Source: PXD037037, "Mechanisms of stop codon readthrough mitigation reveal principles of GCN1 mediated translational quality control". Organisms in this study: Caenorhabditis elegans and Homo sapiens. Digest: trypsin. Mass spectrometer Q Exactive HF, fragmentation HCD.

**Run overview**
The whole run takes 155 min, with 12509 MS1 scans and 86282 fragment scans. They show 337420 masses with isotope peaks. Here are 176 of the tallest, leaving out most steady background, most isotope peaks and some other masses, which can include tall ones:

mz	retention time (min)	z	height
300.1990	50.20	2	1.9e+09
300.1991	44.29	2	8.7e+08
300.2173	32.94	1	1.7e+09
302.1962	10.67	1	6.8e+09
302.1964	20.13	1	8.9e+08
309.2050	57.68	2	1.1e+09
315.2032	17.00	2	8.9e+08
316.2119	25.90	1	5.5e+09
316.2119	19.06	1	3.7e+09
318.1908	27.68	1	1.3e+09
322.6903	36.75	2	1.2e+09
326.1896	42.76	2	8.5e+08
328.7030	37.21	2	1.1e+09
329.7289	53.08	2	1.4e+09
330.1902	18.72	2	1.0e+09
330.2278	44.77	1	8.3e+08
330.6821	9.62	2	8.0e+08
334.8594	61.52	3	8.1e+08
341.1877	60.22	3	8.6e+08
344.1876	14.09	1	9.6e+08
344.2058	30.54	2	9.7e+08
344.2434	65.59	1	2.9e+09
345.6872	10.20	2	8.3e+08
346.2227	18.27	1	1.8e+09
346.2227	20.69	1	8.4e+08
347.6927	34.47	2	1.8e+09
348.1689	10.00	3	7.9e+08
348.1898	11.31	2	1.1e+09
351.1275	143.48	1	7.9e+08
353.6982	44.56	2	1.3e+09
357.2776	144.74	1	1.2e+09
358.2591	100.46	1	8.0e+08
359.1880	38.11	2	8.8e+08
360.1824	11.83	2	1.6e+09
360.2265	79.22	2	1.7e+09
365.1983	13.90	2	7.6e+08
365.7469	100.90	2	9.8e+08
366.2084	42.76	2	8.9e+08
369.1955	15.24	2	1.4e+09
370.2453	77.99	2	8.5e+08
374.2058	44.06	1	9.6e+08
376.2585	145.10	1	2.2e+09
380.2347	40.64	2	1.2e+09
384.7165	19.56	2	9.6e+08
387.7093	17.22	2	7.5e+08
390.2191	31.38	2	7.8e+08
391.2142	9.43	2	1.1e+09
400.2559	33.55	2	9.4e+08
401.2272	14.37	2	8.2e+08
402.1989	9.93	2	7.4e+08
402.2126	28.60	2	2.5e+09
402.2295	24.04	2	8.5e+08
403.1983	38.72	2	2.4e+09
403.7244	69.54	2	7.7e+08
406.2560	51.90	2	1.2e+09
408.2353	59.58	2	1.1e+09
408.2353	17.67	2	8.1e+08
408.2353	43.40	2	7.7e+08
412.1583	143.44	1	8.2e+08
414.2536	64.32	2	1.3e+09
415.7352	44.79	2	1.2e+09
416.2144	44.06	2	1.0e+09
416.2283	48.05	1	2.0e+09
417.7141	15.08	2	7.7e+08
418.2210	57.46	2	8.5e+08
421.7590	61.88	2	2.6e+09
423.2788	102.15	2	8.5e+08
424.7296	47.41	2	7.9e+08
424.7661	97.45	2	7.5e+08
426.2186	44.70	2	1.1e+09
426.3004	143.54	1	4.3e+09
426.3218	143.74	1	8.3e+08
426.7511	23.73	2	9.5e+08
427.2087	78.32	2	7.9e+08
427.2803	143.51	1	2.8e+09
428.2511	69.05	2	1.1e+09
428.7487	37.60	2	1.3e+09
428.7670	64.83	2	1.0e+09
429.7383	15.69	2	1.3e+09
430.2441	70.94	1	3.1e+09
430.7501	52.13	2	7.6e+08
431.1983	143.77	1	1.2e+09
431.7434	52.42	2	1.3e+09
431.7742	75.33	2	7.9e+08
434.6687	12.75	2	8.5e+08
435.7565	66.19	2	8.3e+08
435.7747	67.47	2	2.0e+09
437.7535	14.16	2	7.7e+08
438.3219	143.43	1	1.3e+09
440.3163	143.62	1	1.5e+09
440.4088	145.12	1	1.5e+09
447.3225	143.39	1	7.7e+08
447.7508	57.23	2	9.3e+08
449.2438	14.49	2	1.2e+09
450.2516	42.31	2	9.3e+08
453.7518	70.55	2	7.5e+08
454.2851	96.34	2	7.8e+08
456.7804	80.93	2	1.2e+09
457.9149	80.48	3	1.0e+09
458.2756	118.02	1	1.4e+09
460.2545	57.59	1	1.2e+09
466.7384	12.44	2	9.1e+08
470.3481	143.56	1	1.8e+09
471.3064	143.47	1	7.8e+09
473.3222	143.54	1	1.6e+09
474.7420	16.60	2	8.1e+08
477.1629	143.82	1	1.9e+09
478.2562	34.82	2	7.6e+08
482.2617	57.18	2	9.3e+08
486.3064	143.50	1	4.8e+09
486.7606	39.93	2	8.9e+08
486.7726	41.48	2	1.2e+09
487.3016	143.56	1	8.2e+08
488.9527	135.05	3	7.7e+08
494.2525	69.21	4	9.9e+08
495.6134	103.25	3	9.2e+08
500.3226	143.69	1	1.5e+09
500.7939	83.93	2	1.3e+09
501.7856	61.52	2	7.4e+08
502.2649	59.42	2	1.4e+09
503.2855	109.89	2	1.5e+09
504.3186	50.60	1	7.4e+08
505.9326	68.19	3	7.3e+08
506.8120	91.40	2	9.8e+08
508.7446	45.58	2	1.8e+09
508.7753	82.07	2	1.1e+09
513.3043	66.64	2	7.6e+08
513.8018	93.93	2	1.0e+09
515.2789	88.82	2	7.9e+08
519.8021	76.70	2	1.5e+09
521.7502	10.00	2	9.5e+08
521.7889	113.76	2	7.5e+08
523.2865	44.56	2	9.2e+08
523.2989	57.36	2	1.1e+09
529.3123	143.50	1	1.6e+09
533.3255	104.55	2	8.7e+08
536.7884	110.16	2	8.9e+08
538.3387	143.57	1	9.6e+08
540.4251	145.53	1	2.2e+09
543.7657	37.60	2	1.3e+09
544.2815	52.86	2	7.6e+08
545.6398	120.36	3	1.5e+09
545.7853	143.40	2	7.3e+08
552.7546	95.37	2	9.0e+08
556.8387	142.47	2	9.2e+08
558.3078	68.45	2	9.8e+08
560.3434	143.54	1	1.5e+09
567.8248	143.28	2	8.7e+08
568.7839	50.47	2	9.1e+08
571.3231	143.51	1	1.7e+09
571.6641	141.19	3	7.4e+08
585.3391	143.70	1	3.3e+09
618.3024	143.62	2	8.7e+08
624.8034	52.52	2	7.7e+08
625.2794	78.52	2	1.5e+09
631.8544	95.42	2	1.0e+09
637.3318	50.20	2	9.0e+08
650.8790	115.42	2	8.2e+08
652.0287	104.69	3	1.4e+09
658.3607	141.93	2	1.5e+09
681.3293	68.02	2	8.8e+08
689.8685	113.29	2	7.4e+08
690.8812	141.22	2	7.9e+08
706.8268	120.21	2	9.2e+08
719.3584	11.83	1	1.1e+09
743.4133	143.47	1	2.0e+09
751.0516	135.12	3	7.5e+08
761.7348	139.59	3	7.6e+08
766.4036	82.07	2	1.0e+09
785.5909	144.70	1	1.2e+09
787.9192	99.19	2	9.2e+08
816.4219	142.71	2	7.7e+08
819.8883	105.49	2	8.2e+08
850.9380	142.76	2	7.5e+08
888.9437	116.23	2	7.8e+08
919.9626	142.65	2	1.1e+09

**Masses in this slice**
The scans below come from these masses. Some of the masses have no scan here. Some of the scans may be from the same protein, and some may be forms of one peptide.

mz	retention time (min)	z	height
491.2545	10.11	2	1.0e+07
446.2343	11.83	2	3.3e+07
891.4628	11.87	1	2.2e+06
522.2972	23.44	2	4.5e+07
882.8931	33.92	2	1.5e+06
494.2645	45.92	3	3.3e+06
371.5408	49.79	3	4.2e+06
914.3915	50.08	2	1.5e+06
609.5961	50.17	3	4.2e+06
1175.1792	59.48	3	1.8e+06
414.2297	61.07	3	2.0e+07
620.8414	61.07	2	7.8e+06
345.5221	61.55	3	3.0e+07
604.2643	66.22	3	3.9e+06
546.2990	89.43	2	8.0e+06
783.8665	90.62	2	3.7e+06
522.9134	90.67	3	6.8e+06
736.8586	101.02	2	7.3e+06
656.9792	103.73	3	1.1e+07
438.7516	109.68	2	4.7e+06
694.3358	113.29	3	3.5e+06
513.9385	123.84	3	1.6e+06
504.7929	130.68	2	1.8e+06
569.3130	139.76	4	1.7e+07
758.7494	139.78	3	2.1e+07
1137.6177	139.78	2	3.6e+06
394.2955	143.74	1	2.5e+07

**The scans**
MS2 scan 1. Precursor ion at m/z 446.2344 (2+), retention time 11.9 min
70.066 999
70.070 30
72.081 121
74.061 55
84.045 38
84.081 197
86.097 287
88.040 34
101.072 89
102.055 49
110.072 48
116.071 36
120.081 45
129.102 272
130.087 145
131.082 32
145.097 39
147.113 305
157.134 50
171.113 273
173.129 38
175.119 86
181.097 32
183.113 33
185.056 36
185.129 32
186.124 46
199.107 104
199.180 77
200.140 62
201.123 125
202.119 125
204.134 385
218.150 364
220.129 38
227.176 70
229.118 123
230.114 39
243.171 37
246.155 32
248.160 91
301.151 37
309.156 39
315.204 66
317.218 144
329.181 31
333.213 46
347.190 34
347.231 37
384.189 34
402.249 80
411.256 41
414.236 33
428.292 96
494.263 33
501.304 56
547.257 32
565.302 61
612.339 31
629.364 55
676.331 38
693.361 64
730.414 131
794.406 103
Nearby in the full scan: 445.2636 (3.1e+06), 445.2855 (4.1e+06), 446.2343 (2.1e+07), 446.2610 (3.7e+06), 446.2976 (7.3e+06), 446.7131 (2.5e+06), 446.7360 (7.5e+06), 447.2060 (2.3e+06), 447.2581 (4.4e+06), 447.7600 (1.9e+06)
Proposed sequence: PTQAM[Oxidation]VTK [99%]
From: Myosin, essential light chain (mlc-3, P53014)
Peak assignments:
P immonium: 70.066
y1: 147.113
a2: 171.113
y1-H2O: 129.102
K-NH3 immonium: 84.081
y1-NH3: 130.087
y7-CH4SO: 730.414
V immonium: 72.081
b2: 199.107
y7: 794.406
y2: 248.160
Q immonium: 101.072
y6: 693.361
y5: 565.302
y5-CH4SO: 501.304
y6-CH4SO: 629.364
T immonium: 74.061
b3-H2O: 309.156
Q-NH3 immonium: 84.045
y6-NH3: 676.331
internal-TQA: 301.151
y3: 347.231
precursor-CH4SO++: 414.236
y4: 494.263
b2-H2O: 181.097

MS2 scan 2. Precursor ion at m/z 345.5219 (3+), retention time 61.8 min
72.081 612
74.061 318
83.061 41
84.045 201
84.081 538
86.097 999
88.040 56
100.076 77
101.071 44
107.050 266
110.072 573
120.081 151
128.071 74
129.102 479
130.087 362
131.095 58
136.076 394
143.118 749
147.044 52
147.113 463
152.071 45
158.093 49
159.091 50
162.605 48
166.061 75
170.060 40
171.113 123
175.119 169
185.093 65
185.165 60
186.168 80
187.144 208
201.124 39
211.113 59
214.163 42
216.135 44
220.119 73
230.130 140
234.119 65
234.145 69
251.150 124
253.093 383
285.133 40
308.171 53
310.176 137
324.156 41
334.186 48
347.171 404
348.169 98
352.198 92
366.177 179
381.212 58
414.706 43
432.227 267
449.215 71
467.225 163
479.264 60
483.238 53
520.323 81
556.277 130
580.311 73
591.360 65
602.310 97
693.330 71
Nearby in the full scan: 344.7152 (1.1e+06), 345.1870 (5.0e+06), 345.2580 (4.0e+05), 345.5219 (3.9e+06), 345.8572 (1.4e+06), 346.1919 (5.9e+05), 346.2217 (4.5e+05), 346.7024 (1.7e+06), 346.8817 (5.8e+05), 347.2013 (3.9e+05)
Proposed sequence: unidentified

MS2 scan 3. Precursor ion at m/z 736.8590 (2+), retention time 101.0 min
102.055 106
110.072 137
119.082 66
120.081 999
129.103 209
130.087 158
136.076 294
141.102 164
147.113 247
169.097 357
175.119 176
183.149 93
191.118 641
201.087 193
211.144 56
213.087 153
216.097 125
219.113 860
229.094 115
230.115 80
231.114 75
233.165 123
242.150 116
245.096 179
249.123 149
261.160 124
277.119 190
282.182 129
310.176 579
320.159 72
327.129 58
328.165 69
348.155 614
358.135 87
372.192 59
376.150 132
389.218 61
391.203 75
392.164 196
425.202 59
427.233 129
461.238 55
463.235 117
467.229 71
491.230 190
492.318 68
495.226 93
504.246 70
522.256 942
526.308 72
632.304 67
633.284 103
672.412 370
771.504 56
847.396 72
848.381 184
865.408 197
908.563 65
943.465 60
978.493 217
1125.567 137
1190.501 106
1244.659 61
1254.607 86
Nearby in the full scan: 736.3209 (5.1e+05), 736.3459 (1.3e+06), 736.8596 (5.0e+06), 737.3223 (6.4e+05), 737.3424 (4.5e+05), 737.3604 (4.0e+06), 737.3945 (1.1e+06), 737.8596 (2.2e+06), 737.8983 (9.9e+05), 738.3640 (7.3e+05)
Proposed sequence: FAEFLQSQPDYK [99%]
From: ADP-ribosylation factor GTPase-activating protein 1 (CELE_K02B12.7, P90904)
Peak assignments:
F immonium: 120.081
y4: 522.256
b2: 219.113
a2: 191.118
b3: 348.155
y2: 310.176
Y immonium: 136.076
y1: 147.113
y8: 978.493
y1-H2O: 129.103
y7: 865.408
internal-AE: 201.087
internal-EF: 277.119
y7-NH3: 848.381
y1-NH3: 130.087
internal-PD: 213.087
internal-EF-CO: 249.123
y9: 1125.567
internal-PDY: 376.150
internal-QS: 216.097
internal-FL: 261.160
internal-FL-CO: 233.165
internal-LQ: 242.150
E immonium: 102.055
y5-NH3: 633.284
b4: 495.226
y10: 1254.607
a3: 320.159
y7-H2O: 847.396
a4: 467.229
y4-H2O: 504.246
y5-H2O: 632.304
internal-FLQ: 389.218
y3: 425.202
internal-AEFL: 461.238

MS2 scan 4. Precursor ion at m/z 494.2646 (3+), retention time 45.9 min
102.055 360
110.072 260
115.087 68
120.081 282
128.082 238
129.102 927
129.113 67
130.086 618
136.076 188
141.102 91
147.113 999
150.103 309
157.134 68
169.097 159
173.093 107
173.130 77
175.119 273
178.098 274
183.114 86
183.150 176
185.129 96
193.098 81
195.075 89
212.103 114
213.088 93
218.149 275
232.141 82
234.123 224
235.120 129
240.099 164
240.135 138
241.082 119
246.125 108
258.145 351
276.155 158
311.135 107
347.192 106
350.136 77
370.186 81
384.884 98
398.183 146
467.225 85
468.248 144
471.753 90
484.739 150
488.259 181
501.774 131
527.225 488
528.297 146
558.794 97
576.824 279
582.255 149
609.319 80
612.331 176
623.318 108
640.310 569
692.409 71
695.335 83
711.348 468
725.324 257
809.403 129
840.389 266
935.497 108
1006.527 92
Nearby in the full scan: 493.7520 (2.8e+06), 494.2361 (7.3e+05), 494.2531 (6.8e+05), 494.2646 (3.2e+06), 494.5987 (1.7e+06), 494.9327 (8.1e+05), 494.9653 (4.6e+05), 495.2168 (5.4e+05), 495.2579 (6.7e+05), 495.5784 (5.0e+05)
Proposed sequence: QEAPILRPDNEAK [99%]
From: PIPK domain-containing protein (ppk-1, O01759)
Peak assignments:
y1: 147.113
y1-H2O: 129.102
y1-NH3: 130.086
E immonium: 102.055
y10++: 576.824
y2: 218.149
precursor-H2O+++: 488.259
b2-H2O: 240.099
y9++: 528.297
b9-H2O++: 501.774
b2-NH3: 241.082
b11-H2O++: 623.318
b3-H2O: 311.135
y3: 347.192
y10+++: 384.884
b10-H2O++: 558.794
y8++: 471.753
internal-PILRPD: 692.409
R immonium: 129.113

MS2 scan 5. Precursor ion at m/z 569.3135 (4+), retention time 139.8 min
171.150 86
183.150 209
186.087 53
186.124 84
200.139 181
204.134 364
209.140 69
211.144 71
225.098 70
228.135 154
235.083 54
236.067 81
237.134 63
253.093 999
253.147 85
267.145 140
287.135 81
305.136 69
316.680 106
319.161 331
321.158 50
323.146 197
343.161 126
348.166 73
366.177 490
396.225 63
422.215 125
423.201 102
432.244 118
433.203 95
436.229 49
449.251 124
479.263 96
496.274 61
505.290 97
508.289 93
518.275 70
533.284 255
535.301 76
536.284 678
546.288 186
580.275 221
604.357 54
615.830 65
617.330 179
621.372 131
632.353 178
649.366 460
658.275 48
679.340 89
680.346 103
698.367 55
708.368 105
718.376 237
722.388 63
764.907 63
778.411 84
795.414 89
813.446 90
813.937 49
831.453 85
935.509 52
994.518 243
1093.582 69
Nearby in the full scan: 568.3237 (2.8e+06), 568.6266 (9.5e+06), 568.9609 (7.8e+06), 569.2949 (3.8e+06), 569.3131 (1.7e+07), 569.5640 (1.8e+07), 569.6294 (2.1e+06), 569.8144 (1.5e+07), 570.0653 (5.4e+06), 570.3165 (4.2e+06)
Proposed sequence: DHILGLPIGQHVYLTANIDGK [99%]
From: NADH-cytochrome b5 reductase (hpo-19, O16521)
Peak assignments:
b2: 253.093
b5: 536.284
b3: 366.177
b6: 649.366
y2: 204.134
y3: 319.161
internal-PIGQH: 533.284
y9: 994.518
y7: 718.376
internal-LP-CO: 183.150
internal-GQH: 323.146
y5: 546.288
internal-NI-CO: 200.139
y6: 617.330
b12-NH3++: 632.353
internal-NI: 228.135
a6: 621.372
internal-NID: 343.161
internal-GQHV: 422.215
y4: 432.244
y13++: 708.368
b4: 479.263
a5: 508.289
y15++: 813.446
y8: 831.453
y2-H2O: 186.124
internal-TAN: 287.135
b3-H2O: 348.166
internal-LP: 211.144
b5-H2O: 518.275
a2: 225.098
y10: 1093.582
internal-HV-CO: 209.140
y11++: 615.830
internal-PIGQ: 396.225
internal-HV: 237.134
y14++: 764.907
b13++: 722.388
b2-H2O: 235.083
internal-GQ: 186.087
internal-IGQH: 436.229

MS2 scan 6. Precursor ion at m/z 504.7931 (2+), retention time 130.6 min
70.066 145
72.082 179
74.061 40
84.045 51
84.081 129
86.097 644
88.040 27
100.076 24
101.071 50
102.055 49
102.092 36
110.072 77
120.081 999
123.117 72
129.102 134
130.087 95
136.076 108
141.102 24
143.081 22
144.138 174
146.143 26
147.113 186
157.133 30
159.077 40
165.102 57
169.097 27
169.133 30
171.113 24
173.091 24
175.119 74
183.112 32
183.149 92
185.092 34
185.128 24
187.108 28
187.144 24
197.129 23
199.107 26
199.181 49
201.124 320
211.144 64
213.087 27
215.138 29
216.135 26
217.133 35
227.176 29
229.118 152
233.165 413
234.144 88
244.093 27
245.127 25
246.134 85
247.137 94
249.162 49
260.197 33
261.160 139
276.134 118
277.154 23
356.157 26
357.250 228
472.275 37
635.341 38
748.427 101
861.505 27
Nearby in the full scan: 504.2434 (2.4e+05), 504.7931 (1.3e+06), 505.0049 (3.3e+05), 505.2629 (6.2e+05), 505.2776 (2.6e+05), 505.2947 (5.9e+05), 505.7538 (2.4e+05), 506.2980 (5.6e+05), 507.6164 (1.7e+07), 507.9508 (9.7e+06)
Proposed sequence: FLLYDPIK [99%]
From: NPC intracellular cholesterol transporter 1 homolog 1 (ncr-1, Q19127)
Peak assignments:
F immonium: 120.081
L/I immonium: 86.097
a2: 233.165
y3: 357.250
y1: 147.113
P immonium: 70.066
b2: 261.160
y1-H2O: 129.102
K-NH3 immonium: 84.081
Y immonium: 136.076
y6: 748.427
y1-NH3: 130.087
internal-PI-CO: 183.149
internal-PI: 211.144
internal-LY-CO: 249.162
internal-LL-CO: 199.181
y5: 635.341
y4: 472.275
internal-DP-CO: 185.092
y2: 260.197
internal-LL: 227.176
internal-DP: 213.087
D immonium: 88.040
y7: 861.505
internal-LY: 277.154

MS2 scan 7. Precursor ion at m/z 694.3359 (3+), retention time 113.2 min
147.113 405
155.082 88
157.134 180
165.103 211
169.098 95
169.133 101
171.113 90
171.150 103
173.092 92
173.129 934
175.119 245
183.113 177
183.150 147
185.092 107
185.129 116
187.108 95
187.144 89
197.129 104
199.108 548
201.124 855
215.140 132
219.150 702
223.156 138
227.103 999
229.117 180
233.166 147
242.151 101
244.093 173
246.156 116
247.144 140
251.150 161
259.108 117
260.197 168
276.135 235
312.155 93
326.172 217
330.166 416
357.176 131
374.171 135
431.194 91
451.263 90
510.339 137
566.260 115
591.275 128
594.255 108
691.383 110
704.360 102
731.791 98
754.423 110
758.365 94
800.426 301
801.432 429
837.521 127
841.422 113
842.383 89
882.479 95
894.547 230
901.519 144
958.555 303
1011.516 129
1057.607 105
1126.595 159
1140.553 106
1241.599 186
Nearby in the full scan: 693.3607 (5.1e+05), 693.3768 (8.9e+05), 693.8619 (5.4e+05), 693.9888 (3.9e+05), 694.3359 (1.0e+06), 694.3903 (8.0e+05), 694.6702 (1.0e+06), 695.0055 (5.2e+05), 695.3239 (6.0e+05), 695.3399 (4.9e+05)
Proposed sequence: FVPEFGYTEEQEDHIIK [99%]
From: ZZ-type domain-containing protein (CELE_F02C12.1, Q19107)
Peak assignments:
a2: 219.150
y1: 147.113
y10: 1241.599
y2: 260.197
b2: 247.144
y4: 510.339
y8: 1011.516
y9: 1140.553
y3++: 187.144

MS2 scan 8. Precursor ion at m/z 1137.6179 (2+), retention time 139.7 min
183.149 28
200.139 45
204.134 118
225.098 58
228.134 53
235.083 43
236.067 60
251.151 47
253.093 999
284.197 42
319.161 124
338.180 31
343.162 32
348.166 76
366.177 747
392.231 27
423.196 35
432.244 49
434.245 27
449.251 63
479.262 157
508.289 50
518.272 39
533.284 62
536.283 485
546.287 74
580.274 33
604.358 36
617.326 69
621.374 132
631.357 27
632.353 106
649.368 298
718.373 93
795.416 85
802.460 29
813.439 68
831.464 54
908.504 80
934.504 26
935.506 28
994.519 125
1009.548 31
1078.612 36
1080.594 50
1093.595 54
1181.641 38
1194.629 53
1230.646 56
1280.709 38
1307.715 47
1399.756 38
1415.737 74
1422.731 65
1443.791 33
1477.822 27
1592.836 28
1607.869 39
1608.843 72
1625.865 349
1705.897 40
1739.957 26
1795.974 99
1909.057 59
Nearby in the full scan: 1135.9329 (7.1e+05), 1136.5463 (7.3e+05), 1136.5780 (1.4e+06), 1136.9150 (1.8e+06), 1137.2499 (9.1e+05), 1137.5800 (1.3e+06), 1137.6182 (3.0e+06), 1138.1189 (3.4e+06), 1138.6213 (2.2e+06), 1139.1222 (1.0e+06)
Same neutral mass as scan 5, in a different charge state and at about the same time. Shared peaks include that scan's y4, y5, y6, y7, y8, y9, y10 and y15++.
Proposed sequence: DHILGLPIGQHVYLTANIDGK [99%]
From: NADH-cytochrome b5 reductase (hpo-19, O16521)
Peak assignments:
b2: 253.093
b3: 366.177
b5: 536.283
y15: 1625.865
b6: 649.368
b4: 479.262
a6: 621.374
y9: 994.519
y3: 319.161
y2: 204.134
b12-NH3++: 632.353
y17: 1795.974
y7: 718.373
b3-H2O: 348.166
y13: 1415.737
y5: 546.287
y15-NH3: 1608.843
y6: 617.326
y15++: 813.439
internal-PIGQH: 533.284
y18: 1909.057
a2: 225.098
y11: 1230.646
y10: 1093.595
y8: 831.464
internal-NI: 228.134
a5: 508.289
y4: 432.244
internal-HI: 251.151
internal-NI-CO: 200.139
b2-H2O: 235.083
internal-ILG: 284.197
b5-H2O: 518.272
y15-H2O: 1607.869
b12: 1280.709
b11: 1181.641
b13: 1443.791
internal-NID: 343.162
a3: 338.180
b6-H2O: 631.357

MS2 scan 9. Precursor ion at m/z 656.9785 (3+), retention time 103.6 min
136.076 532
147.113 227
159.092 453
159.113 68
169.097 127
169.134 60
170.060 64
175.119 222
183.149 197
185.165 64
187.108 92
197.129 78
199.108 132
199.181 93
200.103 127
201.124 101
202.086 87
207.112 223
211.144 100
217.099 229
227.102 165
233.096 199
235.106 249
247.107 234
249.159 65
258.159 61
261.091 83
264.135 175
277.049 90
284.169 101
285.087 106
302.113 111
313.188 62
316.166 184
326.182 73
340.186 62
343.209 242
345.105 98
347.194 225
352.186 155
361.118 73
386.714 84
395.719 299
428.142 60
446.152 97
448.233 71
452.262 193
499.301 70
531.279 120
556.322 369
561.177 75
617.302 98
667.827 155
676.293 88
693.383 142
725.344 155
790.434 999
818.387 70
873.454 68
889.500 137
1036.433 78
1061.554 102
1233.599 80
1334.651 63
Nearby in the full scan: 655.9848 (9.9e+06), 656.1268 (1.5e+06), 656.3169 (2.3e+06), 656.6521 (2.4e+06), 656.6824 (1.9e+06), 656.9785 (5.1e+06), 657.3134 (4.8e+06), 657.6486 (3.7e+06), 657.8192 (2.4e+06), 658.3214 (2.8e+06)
Proposed sequence: FSVWDTGDGDVPHGGVPAR [99%]
From: PIPK domain-containing protein (ppk-1, O01759)
Peak assignments:
y8: 790.434
W immonium: 159.092
y6: 556.322
y8++: 395.719
b2: 235.106
y3: 343.209
b2-H2O: 217.099
y7++: 347.194
a2: 207.112
y1: 175.119
b3-H2O: 316.166
y15++: 725.344
y14++: 667.827
y7: 693.383
y9: 889.500
internal-PA: 169.097
y11++: 531.279
internal-WD: 302.113
y11: 1061.554
y13++: 617.302
internal-GDGD: 345.105
internal-SV: 187.108
y13: 1233.599
internal-VP: 197.129
y3-NH3: 326.182
internal-PHGGV: 448.233
y5: 499.301
y16++: 818.387
internal-SV-CO: 159.113
y14: 1334.651
internal-VP-CO: 169.134

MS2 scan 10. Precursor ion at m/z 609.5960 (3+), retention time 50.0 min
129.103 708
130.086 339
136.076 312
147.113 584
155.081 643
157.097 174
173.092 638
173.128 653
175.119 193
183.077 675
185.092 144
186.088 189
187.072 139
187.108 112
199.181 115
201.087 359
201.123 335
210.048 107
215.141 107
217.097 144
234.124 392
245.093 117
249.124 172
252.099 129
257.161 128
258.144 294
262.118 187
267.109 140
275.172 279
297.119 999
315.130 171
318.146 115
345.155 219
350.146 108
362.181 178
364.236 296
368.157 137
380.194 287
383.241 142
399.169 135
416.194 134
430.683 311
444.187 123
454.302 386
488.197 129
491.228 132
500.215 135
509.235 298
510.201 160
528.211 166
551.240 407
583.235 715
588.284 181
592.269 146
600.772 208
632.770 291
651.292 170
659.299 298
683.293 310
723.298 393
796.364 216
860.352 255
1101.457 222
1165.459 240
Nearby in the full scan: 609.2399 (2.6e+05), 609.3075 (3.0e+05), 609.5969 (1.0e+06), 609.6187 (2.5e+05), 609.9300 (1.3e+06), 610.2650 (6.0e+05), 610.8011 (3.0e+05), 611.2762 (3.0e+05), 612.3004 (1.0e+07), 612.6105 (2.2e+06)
Proposed sequence: EANFTVSSMHGDM[Oxidation]EQK [99%]
From: RNA helicase (eif-4a3, Q9BL61)
Peak assignments:
b3-H2O: 297.119
y10++: 583.235
y1-H2O: 129.103
b2-H2O: 183.077
internal-TV-CO: 173.128
a2: 173.092
y1: 147.113
y6: 723.298
internal-NF-CO: 234.124
b2: 201.087
y1-NH3: 130.086
internal-TV: 201.123
y7++: 430.683
y12++: 683.293
y6-CH4SO: 659.299
y2-NH3: 258.144
y11++: 632.770
y2: 275.172
y7: 860.352
y10: 1165.459
y10-CH4SO: 1101.457
y7-CH4SO: 796.364
y11-CH4SO++: 600.772
internal-AN: 186.088
internal-NF: 262.118
internal-FT: 249.124
b3: 315.130
y12-CH4SO++: 651.292
y2-H2O: 257.161
b4-H2O: 444.187
internal-VS: 187.108

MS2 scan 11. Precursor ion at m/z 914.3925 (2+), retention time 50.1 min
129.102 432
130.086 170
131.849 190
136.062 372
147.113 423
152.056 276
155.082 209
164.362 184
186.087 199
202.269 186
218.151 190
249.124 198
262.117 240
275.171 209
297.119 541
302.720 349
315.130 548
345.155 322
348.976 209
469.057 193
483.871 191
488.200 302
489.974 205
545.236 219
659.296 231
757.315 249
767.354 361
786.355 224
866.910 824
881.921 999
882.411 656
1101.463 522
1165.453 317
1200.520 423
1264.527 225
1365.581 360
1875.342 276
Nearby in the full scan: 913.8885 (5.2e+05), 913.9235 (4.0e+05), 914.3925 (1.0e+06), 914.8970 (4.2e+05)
Proposed sequence: EANFTVSSM[Oxidation]HGDMEQK with an M+1 precursor [50%] / EANFTVSSMHGDM[Oxidation]EQK with an M+1 precursor [35%]
The site of the modification is ambiguous.
From: RNA helicase (eif-4a3, Q9BL61)
Peak assignments, taking the likeliest candidate:
b3: 315.130
b3-H2O: 297.119
y10-CH4SO: 1101.463
y1-H2O: 129.102
y1: 147.113
y12: 1365.581
y10: 1165.453
y11: 1264.527
b5-H2O: 545.236
y2: 275.171
y1-NH3: 130.086

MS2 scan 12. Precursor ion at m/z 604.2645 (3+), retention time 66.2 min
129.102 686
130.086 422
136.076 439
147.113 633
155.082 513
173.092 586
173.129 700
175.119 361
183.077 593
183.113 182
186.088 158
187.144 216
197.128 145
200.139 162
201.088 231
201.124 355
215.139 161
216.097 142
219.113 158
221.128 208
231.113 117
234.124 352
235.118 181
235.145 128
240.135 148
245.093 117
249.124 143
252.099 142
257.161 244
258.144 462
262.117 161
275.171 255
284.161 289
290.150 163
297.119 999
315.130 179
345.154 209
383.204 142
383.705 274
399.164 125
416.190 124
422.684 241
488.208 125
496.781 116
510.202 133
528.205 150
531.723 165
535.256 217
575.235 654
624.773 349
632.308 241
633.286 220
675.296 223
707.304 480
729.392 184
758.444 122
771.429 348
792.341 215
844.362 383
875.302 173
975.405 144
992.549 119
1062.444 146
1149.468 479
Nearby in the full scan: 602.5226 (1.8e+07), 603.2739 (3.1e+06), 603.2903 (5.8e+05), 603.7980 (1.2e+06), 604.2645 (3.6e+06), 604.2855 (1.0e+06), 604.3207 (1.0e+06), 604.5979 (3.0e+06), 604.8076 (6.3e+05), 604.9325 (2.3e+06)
Against scan 10, the neutral mass is about 15.99 Da lighter. Shared peaks include scan 10's b2, b3, y1 and y2. Moved by the same mass, divided by the ion's charge: that scan's y6 to 707.304, y7 to 844.362, y7++ to 422.684, y10 to 1149.468, y10++ to 575.235.
Proposed sequence: EANFTVSSMHGDMEQK [99%]
From: RNA helicase (eif-4a3, Q9BL61)
Peak assignments:
b3-H2O: 297.119
internal-TV-CO: 173.129
y1-H2O: 129.102
y10++: 575.235
y1: 147.113
b2-H2O: 183.077
a2: 173.092
y6: 707.304
y10: 1149.468
y2-NH3: 258.144
y1-NH3: 130.086
y7: 844.362
internal-TV: 201.124
internal-NF-CO: 234.124
y11++: 624.773
y2: 275.171
y2-H2O: 257.161
y7++: 422.684
b2: 201.088
y12++: 675.296
y4: 535.256
y6-H2O++: 345.154
internal-FT-CO: 221.128
internal-TV-H2O: 183.113
b3: 315.130
y9++: 531.723
internal-NF: 262.117
internal-AN: 186.088
y9: 1062.444
y8: 975.405
internal-FT: 249.124
y8++: 488.208
internal-FT-H2O: 231.113

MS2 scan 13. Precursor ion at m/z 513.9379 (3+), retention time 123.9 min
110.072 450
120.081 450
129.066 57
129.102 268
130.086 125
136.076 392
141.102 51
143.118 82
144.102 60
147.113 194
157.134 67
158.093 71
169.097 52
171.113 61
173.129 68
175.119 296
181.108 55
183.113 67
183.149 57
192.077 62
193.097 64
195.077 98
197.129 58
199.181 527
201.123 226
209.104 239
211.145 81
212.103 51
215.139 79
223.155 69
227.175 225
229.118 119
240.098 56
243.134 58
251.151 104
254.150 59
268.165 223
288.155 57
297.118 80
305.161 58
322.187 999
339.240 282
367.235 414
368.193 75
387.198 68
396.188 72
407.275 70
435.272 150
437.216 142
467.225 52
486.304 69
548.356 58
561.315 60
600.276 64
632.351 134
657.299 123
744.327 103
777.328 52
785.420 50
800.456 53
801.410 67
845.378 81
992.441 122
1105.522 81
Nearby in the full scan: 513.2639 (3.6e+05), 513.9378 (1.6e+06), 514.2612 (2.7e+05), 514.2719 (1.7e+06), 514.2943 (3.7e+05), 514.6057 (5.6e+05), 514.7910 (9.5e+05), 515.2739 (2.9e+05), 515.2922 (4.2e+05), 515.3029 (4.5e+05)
Proposed sequence: ILAHLFTSGYDFR [99%]
From: Glutamate-gated chloride channel alpha (glc-1, G5EBR3)
Peak assignments:
y2: 322.187
a2: 199.181
H immonium: 110.072
F immonium: 120.081
Y immonium: 136.076
y1: 175.119
internal-AH: 209.104
b2: 227.175
b4: 435.272
y3: 437.216
y5: 657.299
y8: 992.441
internal-HL: 251.151
y6: 744.327
y9: 1105.522
y7: 845.378
y1-NH3: 158.093
a4: 407.275
internal-HL-CO: 223.155
y4: 600.276
y2-NH3: 305.161
b5: 548.356
internal-AH-CO: 181.108

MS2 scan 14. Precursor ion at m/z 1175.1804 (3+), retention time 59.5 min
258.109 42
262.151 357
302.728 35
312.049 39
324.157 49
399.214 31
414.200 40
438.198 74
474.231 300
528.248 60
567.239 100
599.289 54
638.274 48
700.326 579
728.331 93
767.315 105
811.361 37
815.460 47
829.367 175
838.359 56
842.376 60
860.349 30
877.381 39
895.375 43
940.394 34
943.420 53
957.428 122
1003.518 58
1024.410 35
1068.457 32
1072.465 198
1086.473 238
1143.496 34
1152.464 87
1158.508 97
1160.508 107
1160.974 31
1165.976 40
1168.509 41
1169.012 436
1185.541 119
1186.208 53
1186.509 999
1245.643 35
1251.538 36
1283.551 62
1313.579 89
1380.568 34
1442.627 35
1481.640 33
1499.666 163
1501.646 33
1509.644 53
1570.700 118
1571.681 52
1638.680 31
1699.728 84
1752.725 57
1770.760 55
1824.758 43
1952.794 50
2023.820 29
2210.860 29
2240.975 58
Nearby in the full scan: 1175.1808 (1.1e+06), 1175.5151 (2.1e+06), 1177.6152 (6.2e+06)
Proposed sequence: RGGQEAENTENPPENEAEAGEQVEQEPEPDSR with an M+1 precursor [99%]
From: TLC domain-containing protein fld-1 (fld-1, G5EF48)
Peak assignments:
b11: 1186.509
y6: 700.326
y21++: 1169.012
y2: 262.151
y4: 474.231
y9: 1086.473
b10: 1072.465
y7: 829.367
y13: 1499.666
y8: 957.428
y10: 1185.541
y14: 1570.700
b22-H2O++: 1160.508
internal-PPENE: 567.239
a11: 1158.508
b7: 728.331
y11: 1313.579
y15: 1699.728
internal-ENPP: 438.198
b12: 1283.551
b5: 528.248
b8: 842.376
b16: 1752.725
y16: 1770.760
b6: 599.289
b9: 943.420
b14: 1509.644
b18: 1952.794
internal-PPE: 324.157
internal-PPENEA: 638.274
internal-QE: 258.109
b11-H2O: 1168.509
internal-GEQV: 414.200
y16-NH3++: 877.381
y7-H2O: 811.361
y12: 1442.627
y8-NH3: 940.394
y13-H2O: 1481.640
y9-H2O: 1068.457
b4: 399.214
b22-NH3++: 1160.974
b19: 2023.820

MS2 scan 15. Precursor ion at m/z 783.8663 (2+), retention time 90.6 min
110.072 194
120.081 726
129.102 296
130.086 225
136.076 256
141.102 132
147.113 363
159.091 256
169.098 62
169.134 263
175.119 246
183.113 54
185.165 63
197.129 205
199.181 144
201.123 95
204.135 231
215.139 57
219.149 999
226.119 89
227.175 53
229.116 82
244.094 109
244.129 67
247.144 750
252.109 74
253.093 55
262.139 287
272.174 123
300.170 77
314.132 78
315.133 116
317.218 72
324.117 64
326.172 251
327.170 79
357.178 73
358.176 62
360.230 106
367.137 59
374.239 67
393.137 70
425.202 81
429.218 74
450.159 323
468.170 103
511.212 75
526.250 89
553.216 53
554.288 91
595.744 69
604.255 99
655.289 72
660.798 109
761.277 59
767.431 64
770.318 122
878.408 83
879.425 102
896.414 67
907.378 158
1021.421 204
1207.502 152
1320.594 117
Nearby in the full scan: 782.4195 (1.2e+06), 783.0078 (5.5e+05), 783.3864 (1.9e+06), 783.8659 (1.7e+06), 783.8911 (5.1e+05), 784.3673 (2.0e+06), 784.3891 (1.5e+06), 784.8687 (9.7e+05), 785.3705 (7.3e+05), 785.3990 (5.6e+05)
Proposed sequence: FVLWNHDETYDK [99%]
From: Metaxin-2 homolog (mtx-2, P34599)
Peak assignments:
a2: 219.149
b2: 247.144
F immonium: 120.081
y1: 147.113
y1-H2O: 129.102
y2: 262.139
Y immonium: 136.076
W immonium: 159.091
y1-NH3: 130.086
y8: 1021.421
H immonium: 110.072
y7: 907.378
y9: 1207.502
internal-LW-CO: 272.174
y6: 770.318
y10: 1320.594
y10++: 660.798
b3: 360.230
y9++: 604.255
y4: 526.250
y3: 425.202
internal-LW: 300.170
y8++: 511.212
internal-NH: 252.109
y5: 655.289
y9-NH3++: 595.744
y2-H2O: 244.129
internal-NHD: 367.137
internal-HD: 253.093
internal-WNHD: 553.216

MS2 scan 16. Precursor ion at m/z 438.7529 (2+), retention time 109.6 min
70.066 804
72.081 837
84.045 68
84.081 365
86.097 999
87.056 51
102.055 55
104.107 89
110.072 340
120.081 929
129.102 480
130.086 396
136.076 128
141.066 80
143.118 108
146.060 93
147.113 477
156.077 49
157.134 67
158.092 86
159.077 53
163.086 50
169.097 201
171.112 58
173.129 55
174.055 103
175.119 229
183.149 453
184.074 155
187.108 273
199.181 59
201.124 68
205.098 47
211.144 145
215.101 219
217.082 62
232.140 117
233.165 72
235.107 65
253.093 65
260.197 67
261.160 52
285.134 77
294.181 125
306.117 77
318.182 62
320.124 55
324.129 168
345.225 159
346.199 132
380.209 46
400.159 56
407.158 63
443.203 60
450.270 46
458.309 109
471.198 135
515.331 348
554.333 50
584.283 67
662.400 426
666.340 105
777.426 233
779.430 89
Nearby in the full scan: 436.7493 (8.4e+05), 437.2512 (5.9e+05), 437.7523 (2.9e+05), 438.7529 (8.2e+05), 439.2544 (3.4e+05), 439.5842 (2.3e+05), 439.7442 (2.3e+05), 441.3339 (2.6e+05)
Proposed sequence: VDFGLLGR [99%]
From: Uncharacterized protein R09E10.5 (R09E10.5, Q21874)
Peak assignments:
L/I immonium: 86.097
F immonium: 120.081
V immonium: 72.081
y6: 662.400
y5: 515.331
a2: 187.108
y7: 777.426
y1: 175.119
b2: 215.101
y3: 345.225
y2: 232.140
y4: 458.309
internal-GL-CO: 143.118
y1-NH3: 158.092
internal-FGL: 318.182
internal-GL: 171.112
internal-DFG: 320.124
internal-FG: 205.098
y7-H2O++: 380.209

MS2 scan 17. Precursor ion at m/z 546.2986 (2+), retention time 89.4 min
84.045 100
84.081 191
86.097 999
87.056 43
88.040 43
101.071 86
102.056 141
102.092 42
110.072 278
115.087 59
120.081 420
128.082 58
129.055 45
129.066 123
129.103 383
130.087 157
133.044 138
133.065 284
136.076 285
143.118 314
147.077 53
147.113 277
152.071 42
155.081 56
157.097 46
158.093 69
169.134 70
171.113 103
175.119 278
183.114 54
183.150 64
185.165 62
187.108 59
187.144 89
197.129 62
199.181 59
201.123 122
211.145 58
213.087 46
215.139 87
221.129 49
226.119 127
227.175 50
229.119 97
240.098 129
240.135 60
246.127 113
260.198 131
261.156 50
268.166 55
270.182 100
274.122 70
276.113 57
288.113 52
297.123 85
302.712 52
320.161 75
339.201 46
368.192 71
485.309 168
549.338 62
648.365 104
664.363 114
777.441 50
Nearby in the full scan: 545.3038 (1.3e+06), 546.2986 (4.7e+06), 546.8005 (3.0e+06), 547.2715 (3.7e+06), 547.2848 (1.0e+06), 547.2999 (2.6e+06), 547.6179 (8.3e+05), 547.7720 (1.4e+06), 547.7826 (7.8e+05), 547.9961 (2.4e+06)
Proposed sequence: unknown

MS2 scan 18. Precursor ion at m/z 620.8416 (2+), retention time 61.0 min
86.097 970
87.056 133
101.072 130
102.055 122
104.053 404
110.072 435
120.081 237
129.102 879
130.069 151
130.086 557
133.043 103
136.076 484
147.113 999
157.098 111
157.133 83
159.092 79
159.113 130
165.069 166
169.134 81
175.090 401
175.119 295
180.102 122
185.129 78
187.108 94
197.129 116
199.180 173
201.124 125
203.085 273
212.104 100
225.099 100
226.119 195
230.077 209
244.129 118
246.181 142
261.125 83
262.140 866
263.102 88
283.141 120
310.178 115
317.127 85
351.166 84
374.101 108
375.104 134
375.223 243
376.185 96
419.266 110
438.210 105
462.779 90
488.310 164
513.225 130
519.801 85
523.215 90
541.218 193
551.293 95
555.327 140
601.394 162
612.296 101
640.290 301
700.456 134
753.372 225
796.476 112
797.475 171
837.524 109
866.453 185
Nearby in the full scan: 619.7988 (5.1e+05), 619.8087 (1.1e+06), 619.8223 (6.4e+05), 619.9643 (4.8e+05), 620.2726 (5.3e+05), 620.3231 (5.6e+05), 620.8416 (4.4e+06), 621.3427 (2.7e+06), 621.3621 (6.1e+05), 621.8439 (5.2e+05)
Proposed sequence: MANSHVILIDK [99%]
From: Transthyretin-like family protein (ttr-17, Q9XWL1)
Peak assignments:
y1: 147.113
L/I immonium: 86.097
y1-H2O: 129.102
y2: 262.140
y1-NH3: 130.086
H immonium: 110.072
M immonium: 104.053
a2: 175.090
b6: 640.290
b2: 203.085
y3: 375.223
b7: 753.372
b5: 541.218
b8: 866.453
y4: 488.310
y5: 601.394
y10++: 555.327
y6: 700.456
N immonium: 87.056
a5: 513.225
y2-H2O: 244.129
y7++: 419.266
y7: 837.524
internal-NSHV: 438.210
a6: 612.296
internal-SH: 225.099
y8++: 462.779
b5-H2O: 523.215
y9++: 519.801
b3: 317.127

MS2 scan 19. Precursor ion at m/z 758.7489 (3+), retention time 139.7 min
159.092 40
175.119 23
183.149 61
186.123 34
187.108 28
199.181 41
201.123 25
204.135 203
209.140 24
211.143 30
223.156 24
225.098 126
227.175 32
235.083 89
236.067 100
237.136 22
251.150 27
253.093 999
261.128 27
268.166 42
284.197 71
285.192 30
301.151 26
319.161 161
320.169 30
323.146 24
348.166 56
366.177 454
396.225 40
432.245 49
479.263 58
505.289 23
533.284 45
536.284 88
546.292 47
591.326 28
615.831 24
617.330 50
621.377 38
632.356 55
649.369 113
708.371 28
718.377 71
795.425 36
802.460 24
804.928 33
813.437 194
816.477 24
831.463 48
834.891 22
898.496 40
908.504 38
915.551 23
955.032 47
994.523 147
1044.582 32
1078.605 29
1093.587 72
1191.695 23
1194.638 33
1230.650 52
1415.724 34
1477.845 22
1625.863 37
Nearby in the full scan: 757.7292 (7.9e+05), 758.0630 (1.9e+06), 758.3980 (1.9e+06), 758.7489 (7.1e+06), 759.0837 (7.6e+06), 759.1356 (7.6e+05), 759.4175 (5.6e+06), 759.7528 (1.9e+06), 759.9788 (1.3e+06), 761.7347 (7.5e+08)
The same neutral mass as scan 5, in a different charge state and at about the same time. Recurring here: that scan's y6, y7, y8, y9, y10, y11++, y13++ and y15++.
Proposed sequence: DHILGLPIGQHVYLTANIDGK [99%]
From: NADH-cytochrome b5 reductase (hpo-19, O16521)
Peak assignments:
b2: 253.093
b3: 366.177
y2: 204.135
y15++: 813.437
y3: 319.161
y9: 994.523
a2: 225.098
b6: 649.369
b2-H2O: 235.083
b5: 536.284
y10: 1093.587
internal-ILG: 284.197
y7: 718.377
internal-LP-CO: 183.149
b4: 479.263
b3-H2O: 348.166
b12-NH3++: 632.356
y11: 1230.650
y6: 617.330
y4: 432.245
y8: 831.463
y5: 546.292
y18++: 955.032
internal-PIGQH: 533.284
internal-GLP: 268.166
internal-IL-CO: 199.181
internal-PIGQ: 396.225
y17++: 898.496
a6: 621.377
y15: 1625.863
y13: 1415.724
y2-H2O: 186.123
y15-NH3++: 804.928
internal-IL: 227.175
b10: 1044.582
internal-LP: 211.143
y13++: 708.371
b11++: 591.326
y2-NH3: 187.108
internal-HI: 251.150
y3-H2O: 301.151
y11++: 615.831
internal-HI-CO: 223.156
internal-HV-CO: 209.140
internal-GQH: 323.146
internal-HV: 237.136

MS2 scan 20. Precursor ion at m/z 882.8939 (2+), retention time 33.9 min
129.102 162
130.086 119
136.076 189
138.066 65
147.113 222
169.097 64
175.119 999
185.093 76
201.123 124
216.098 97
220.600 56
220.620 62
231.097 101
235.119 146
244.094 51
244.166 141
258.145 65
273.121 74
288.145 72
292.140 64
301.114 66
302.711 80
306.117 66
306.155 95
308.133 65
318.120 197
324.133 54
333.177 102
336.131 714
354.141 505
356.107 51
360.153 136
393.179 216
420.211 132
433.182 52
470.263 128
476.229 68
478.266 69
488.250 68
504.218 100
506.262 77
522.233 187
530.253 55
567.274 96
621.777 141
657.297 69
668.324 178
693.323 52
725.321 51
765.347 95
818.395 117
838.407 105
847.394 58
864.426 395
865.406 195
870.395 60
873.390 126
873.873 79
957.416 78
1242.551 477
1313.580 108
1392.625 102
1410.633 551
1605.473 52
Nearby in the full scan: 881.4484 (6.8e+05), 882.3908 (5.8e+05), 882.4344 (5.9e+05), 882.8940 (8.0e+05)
Proposed sequence: ESHPAPSTSSDTFSGEK with an M+1 precursor [99%]
From: PIPK domain-containing protein (ppk-1, O01759)
Peak assignments:
b3-H2O: 336.131
y14: 1410.633
b3: 354.141
y12: 1242.551
y1: 147.113
internal-TFSG: 393.179
b5: 522.233
y6: 668.324
y1-H2O: 129.102
internal-HP: 235.119
y12++: 621.777
y4: 420.211
precursor-H2O++: 873.390
y1-NH3: 130.086
y13: 1313.580
y3: 333.177
y14-H2O: 1392.625
b5-H2O: 504.218
y5: 567.274
internal-HPA: 306.155
y7-H2O: 765.347
precursor-NH3++: 873.873
y9: 957.416
internal-PS: 185.093
y13++: 657.297
y2-H2O: 258.145
internal-PA: 169.097
y8: 870.395
b4-H2O: 433.182

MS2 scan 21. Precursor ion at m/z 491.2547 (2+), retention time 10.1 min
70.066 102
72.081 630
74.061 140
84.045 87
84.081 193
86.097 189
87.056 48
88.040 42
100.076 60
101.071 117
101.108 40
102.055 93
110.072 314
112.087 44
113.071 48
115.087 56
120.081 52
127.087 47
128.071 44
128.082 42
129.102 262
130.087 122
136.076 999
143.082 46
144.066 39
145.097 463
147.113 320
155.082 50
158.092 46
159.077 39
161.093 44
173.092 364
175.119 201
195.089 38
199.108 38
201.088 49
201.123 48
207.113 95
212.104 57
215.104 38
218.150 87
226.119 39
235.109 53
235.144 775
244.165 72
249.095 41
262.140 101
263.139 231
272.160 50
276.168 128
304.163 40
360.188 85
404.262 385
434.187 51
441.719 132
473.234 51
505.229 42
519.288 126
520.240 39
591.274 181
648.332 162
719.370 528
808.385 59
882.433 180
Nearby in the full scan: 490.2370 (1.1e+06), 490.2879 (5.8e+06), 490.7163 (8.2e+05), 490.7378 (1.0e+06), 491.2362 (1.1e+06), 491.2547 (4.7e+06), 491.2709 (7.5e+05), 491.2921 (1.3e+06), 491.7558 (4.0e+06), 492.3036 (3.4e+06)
Proposed sequence: VYAEDTRK [99%]
From: Methylcrotonoyl-CoA carboxylase subunit alpha, mitochondrial (mccc-1, O45430)
Peak assignments:
Y immonium: 136.076
a2: 235.144
V immonium: 72.081
y6: 719.370
y3: 404.262
internal-AE-CO: 173.092
y1: 147.113
y1-H2O: 129.102
b2: 263.139
K-NH3 immonium: 84.081
y7: 882.433
y5: 648.332
T immonium: 74.061
y7++: 441.719
y4: 519.288
y1-NH3: 130.087
internal-YA-CO: 207.113
E immonium: 102.055
E-H2O immonium: 84.045
y6++: 360.188
internal-YA: 235.109
internal-AE: 201.088
R-NH3 immonium: 112.087
D immonium: 88.040
K immonium: 101.108

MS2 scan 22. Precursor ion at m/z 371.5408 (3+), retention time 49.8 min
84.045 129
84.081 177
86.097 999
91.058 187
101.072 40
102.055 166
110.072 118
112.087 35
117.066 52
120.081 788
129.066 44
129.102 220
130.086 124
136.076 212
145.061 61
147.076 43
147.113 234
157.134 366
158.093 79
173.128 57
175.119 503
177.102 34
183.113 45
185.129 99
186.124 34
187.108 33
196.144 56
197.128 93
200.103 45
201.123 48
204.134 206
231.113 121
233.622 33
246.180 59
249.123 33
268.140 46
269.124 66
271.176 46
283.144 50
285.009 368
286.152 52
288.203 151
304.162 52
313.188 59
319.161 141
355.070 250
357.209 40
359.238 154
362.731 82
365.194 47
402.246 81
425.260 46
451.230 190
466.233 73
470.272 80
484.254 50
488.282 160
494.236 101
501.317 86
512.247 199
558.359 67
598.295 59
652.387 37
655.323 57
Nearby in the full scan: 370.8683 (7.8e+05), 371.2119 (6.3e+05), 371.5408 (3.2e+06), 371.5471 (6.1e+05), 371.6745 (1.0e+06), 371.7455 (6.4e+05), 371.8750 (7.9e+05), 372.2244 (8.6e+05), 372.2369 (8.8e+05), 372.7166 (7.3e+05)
Proposed sequence: ERPEIEALR [99%]
From: Gamma-glutamyltranspeptidase 1 (CELE_Y7A9A.1, O18256)
Peak assignments:
L/I immonium: 86.097
y1: 175.119
b4: 512.247
a1: 102.055
y4: 488.282
y3: 359.238
y2: 288.203
E-H2O immonium: 84.045
b4-H2O: 494.236
y4-H2O: 470.272
y1-NH3: 158.093
b2-NH3: 269.124
b5-H2O++: 304.162
b2: 286.152
a4: 484.254
b3-H2O: 365.194
y2-NH3: 271.176
b2-H2O: 268.140
R-NH3 immonium: 112.087

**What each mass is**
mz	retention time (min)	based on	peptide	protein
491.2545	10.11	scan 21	VYAEDTRK	mccc-1
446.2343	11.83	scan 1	PTQAM[Oxidation]VTK	mlc-3
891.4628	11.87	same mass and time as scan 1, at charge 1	PTQAM[Oxidation]VTK	mlc-3
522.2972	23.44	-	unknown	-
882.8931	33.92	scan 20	ESHPAPSTSSDTFSGEK with an M+1 precursor	ppk-1
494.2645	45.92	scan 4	QEAPILRPDNEAK	ppk-1
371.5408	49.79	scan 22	ERPEIEALR	Gamma-glutamyltranspeptidase 1 (O18256)
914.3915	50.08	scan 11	EANFTVSSM[Oxidation]HGDMEQK with an M+1 precursor (site uncertain)	eif-4a3
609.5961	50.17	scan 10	EANFTVSSMHGDM[Oxidation]EQK	eif-4a3
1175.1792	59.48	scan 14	RGGQEAENTENPPENEAEAGEQVEQEPEPDSR with an M+1 precursor	fld-1
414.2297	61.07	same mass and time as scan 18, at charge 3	MANSHVILIDK	ttr-17
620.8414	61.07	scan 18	MANSHVILIDK	ttr-17
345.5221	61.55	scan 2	unknown	-
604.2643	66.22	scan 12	EANFTVSSMHGDMEQK	eif-4a3
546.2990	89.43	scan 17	unknown	-
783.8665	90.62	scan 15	FVLWNHDETYDK	mtx-2
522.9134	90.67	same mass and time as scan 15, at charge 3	FVLWNHDETYDK	mtx-2
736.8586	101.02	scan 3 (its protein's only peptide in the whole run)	FAEFLQSQPDYK	ADP-ribosylation factor GTPase-activating protein 1 (P90904) (rests on one peptide)
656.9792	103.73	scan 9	FSVWDTGDGDVPHGGVPAR	ppk-1
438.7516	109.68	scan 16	VDFGLLGR	R09E10.5
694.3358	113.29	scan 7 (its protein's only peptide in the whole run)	FVPEFGYTEEQEDHIIK	ZZ-type domain-containing protein (Q19107) (rests on one peptide)
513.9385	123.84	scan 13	ILAHLFTSGYDFR	glc-1
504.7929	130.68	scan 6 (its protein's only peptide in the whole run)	FLLYDPIK	ncr-1 (rests on one peptide)
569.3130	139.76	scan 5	DHILGLPIGQHVYLTANIDGK	hpo-19
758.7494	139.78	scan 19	DHILGLPIGQHVYLTANIDGK	hpo-19
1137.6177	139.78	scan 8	DHILGLPIGQHVYLTANIDGK	hpo-19
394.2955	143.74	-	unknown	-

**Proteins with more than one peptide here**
- Scans 4, 9 and 20: 3 peptides of PIPK domain-containing protein (ppk-1, O01759). These scans cover residues 33-45, 348-364 and 375-393 of its 611 residues.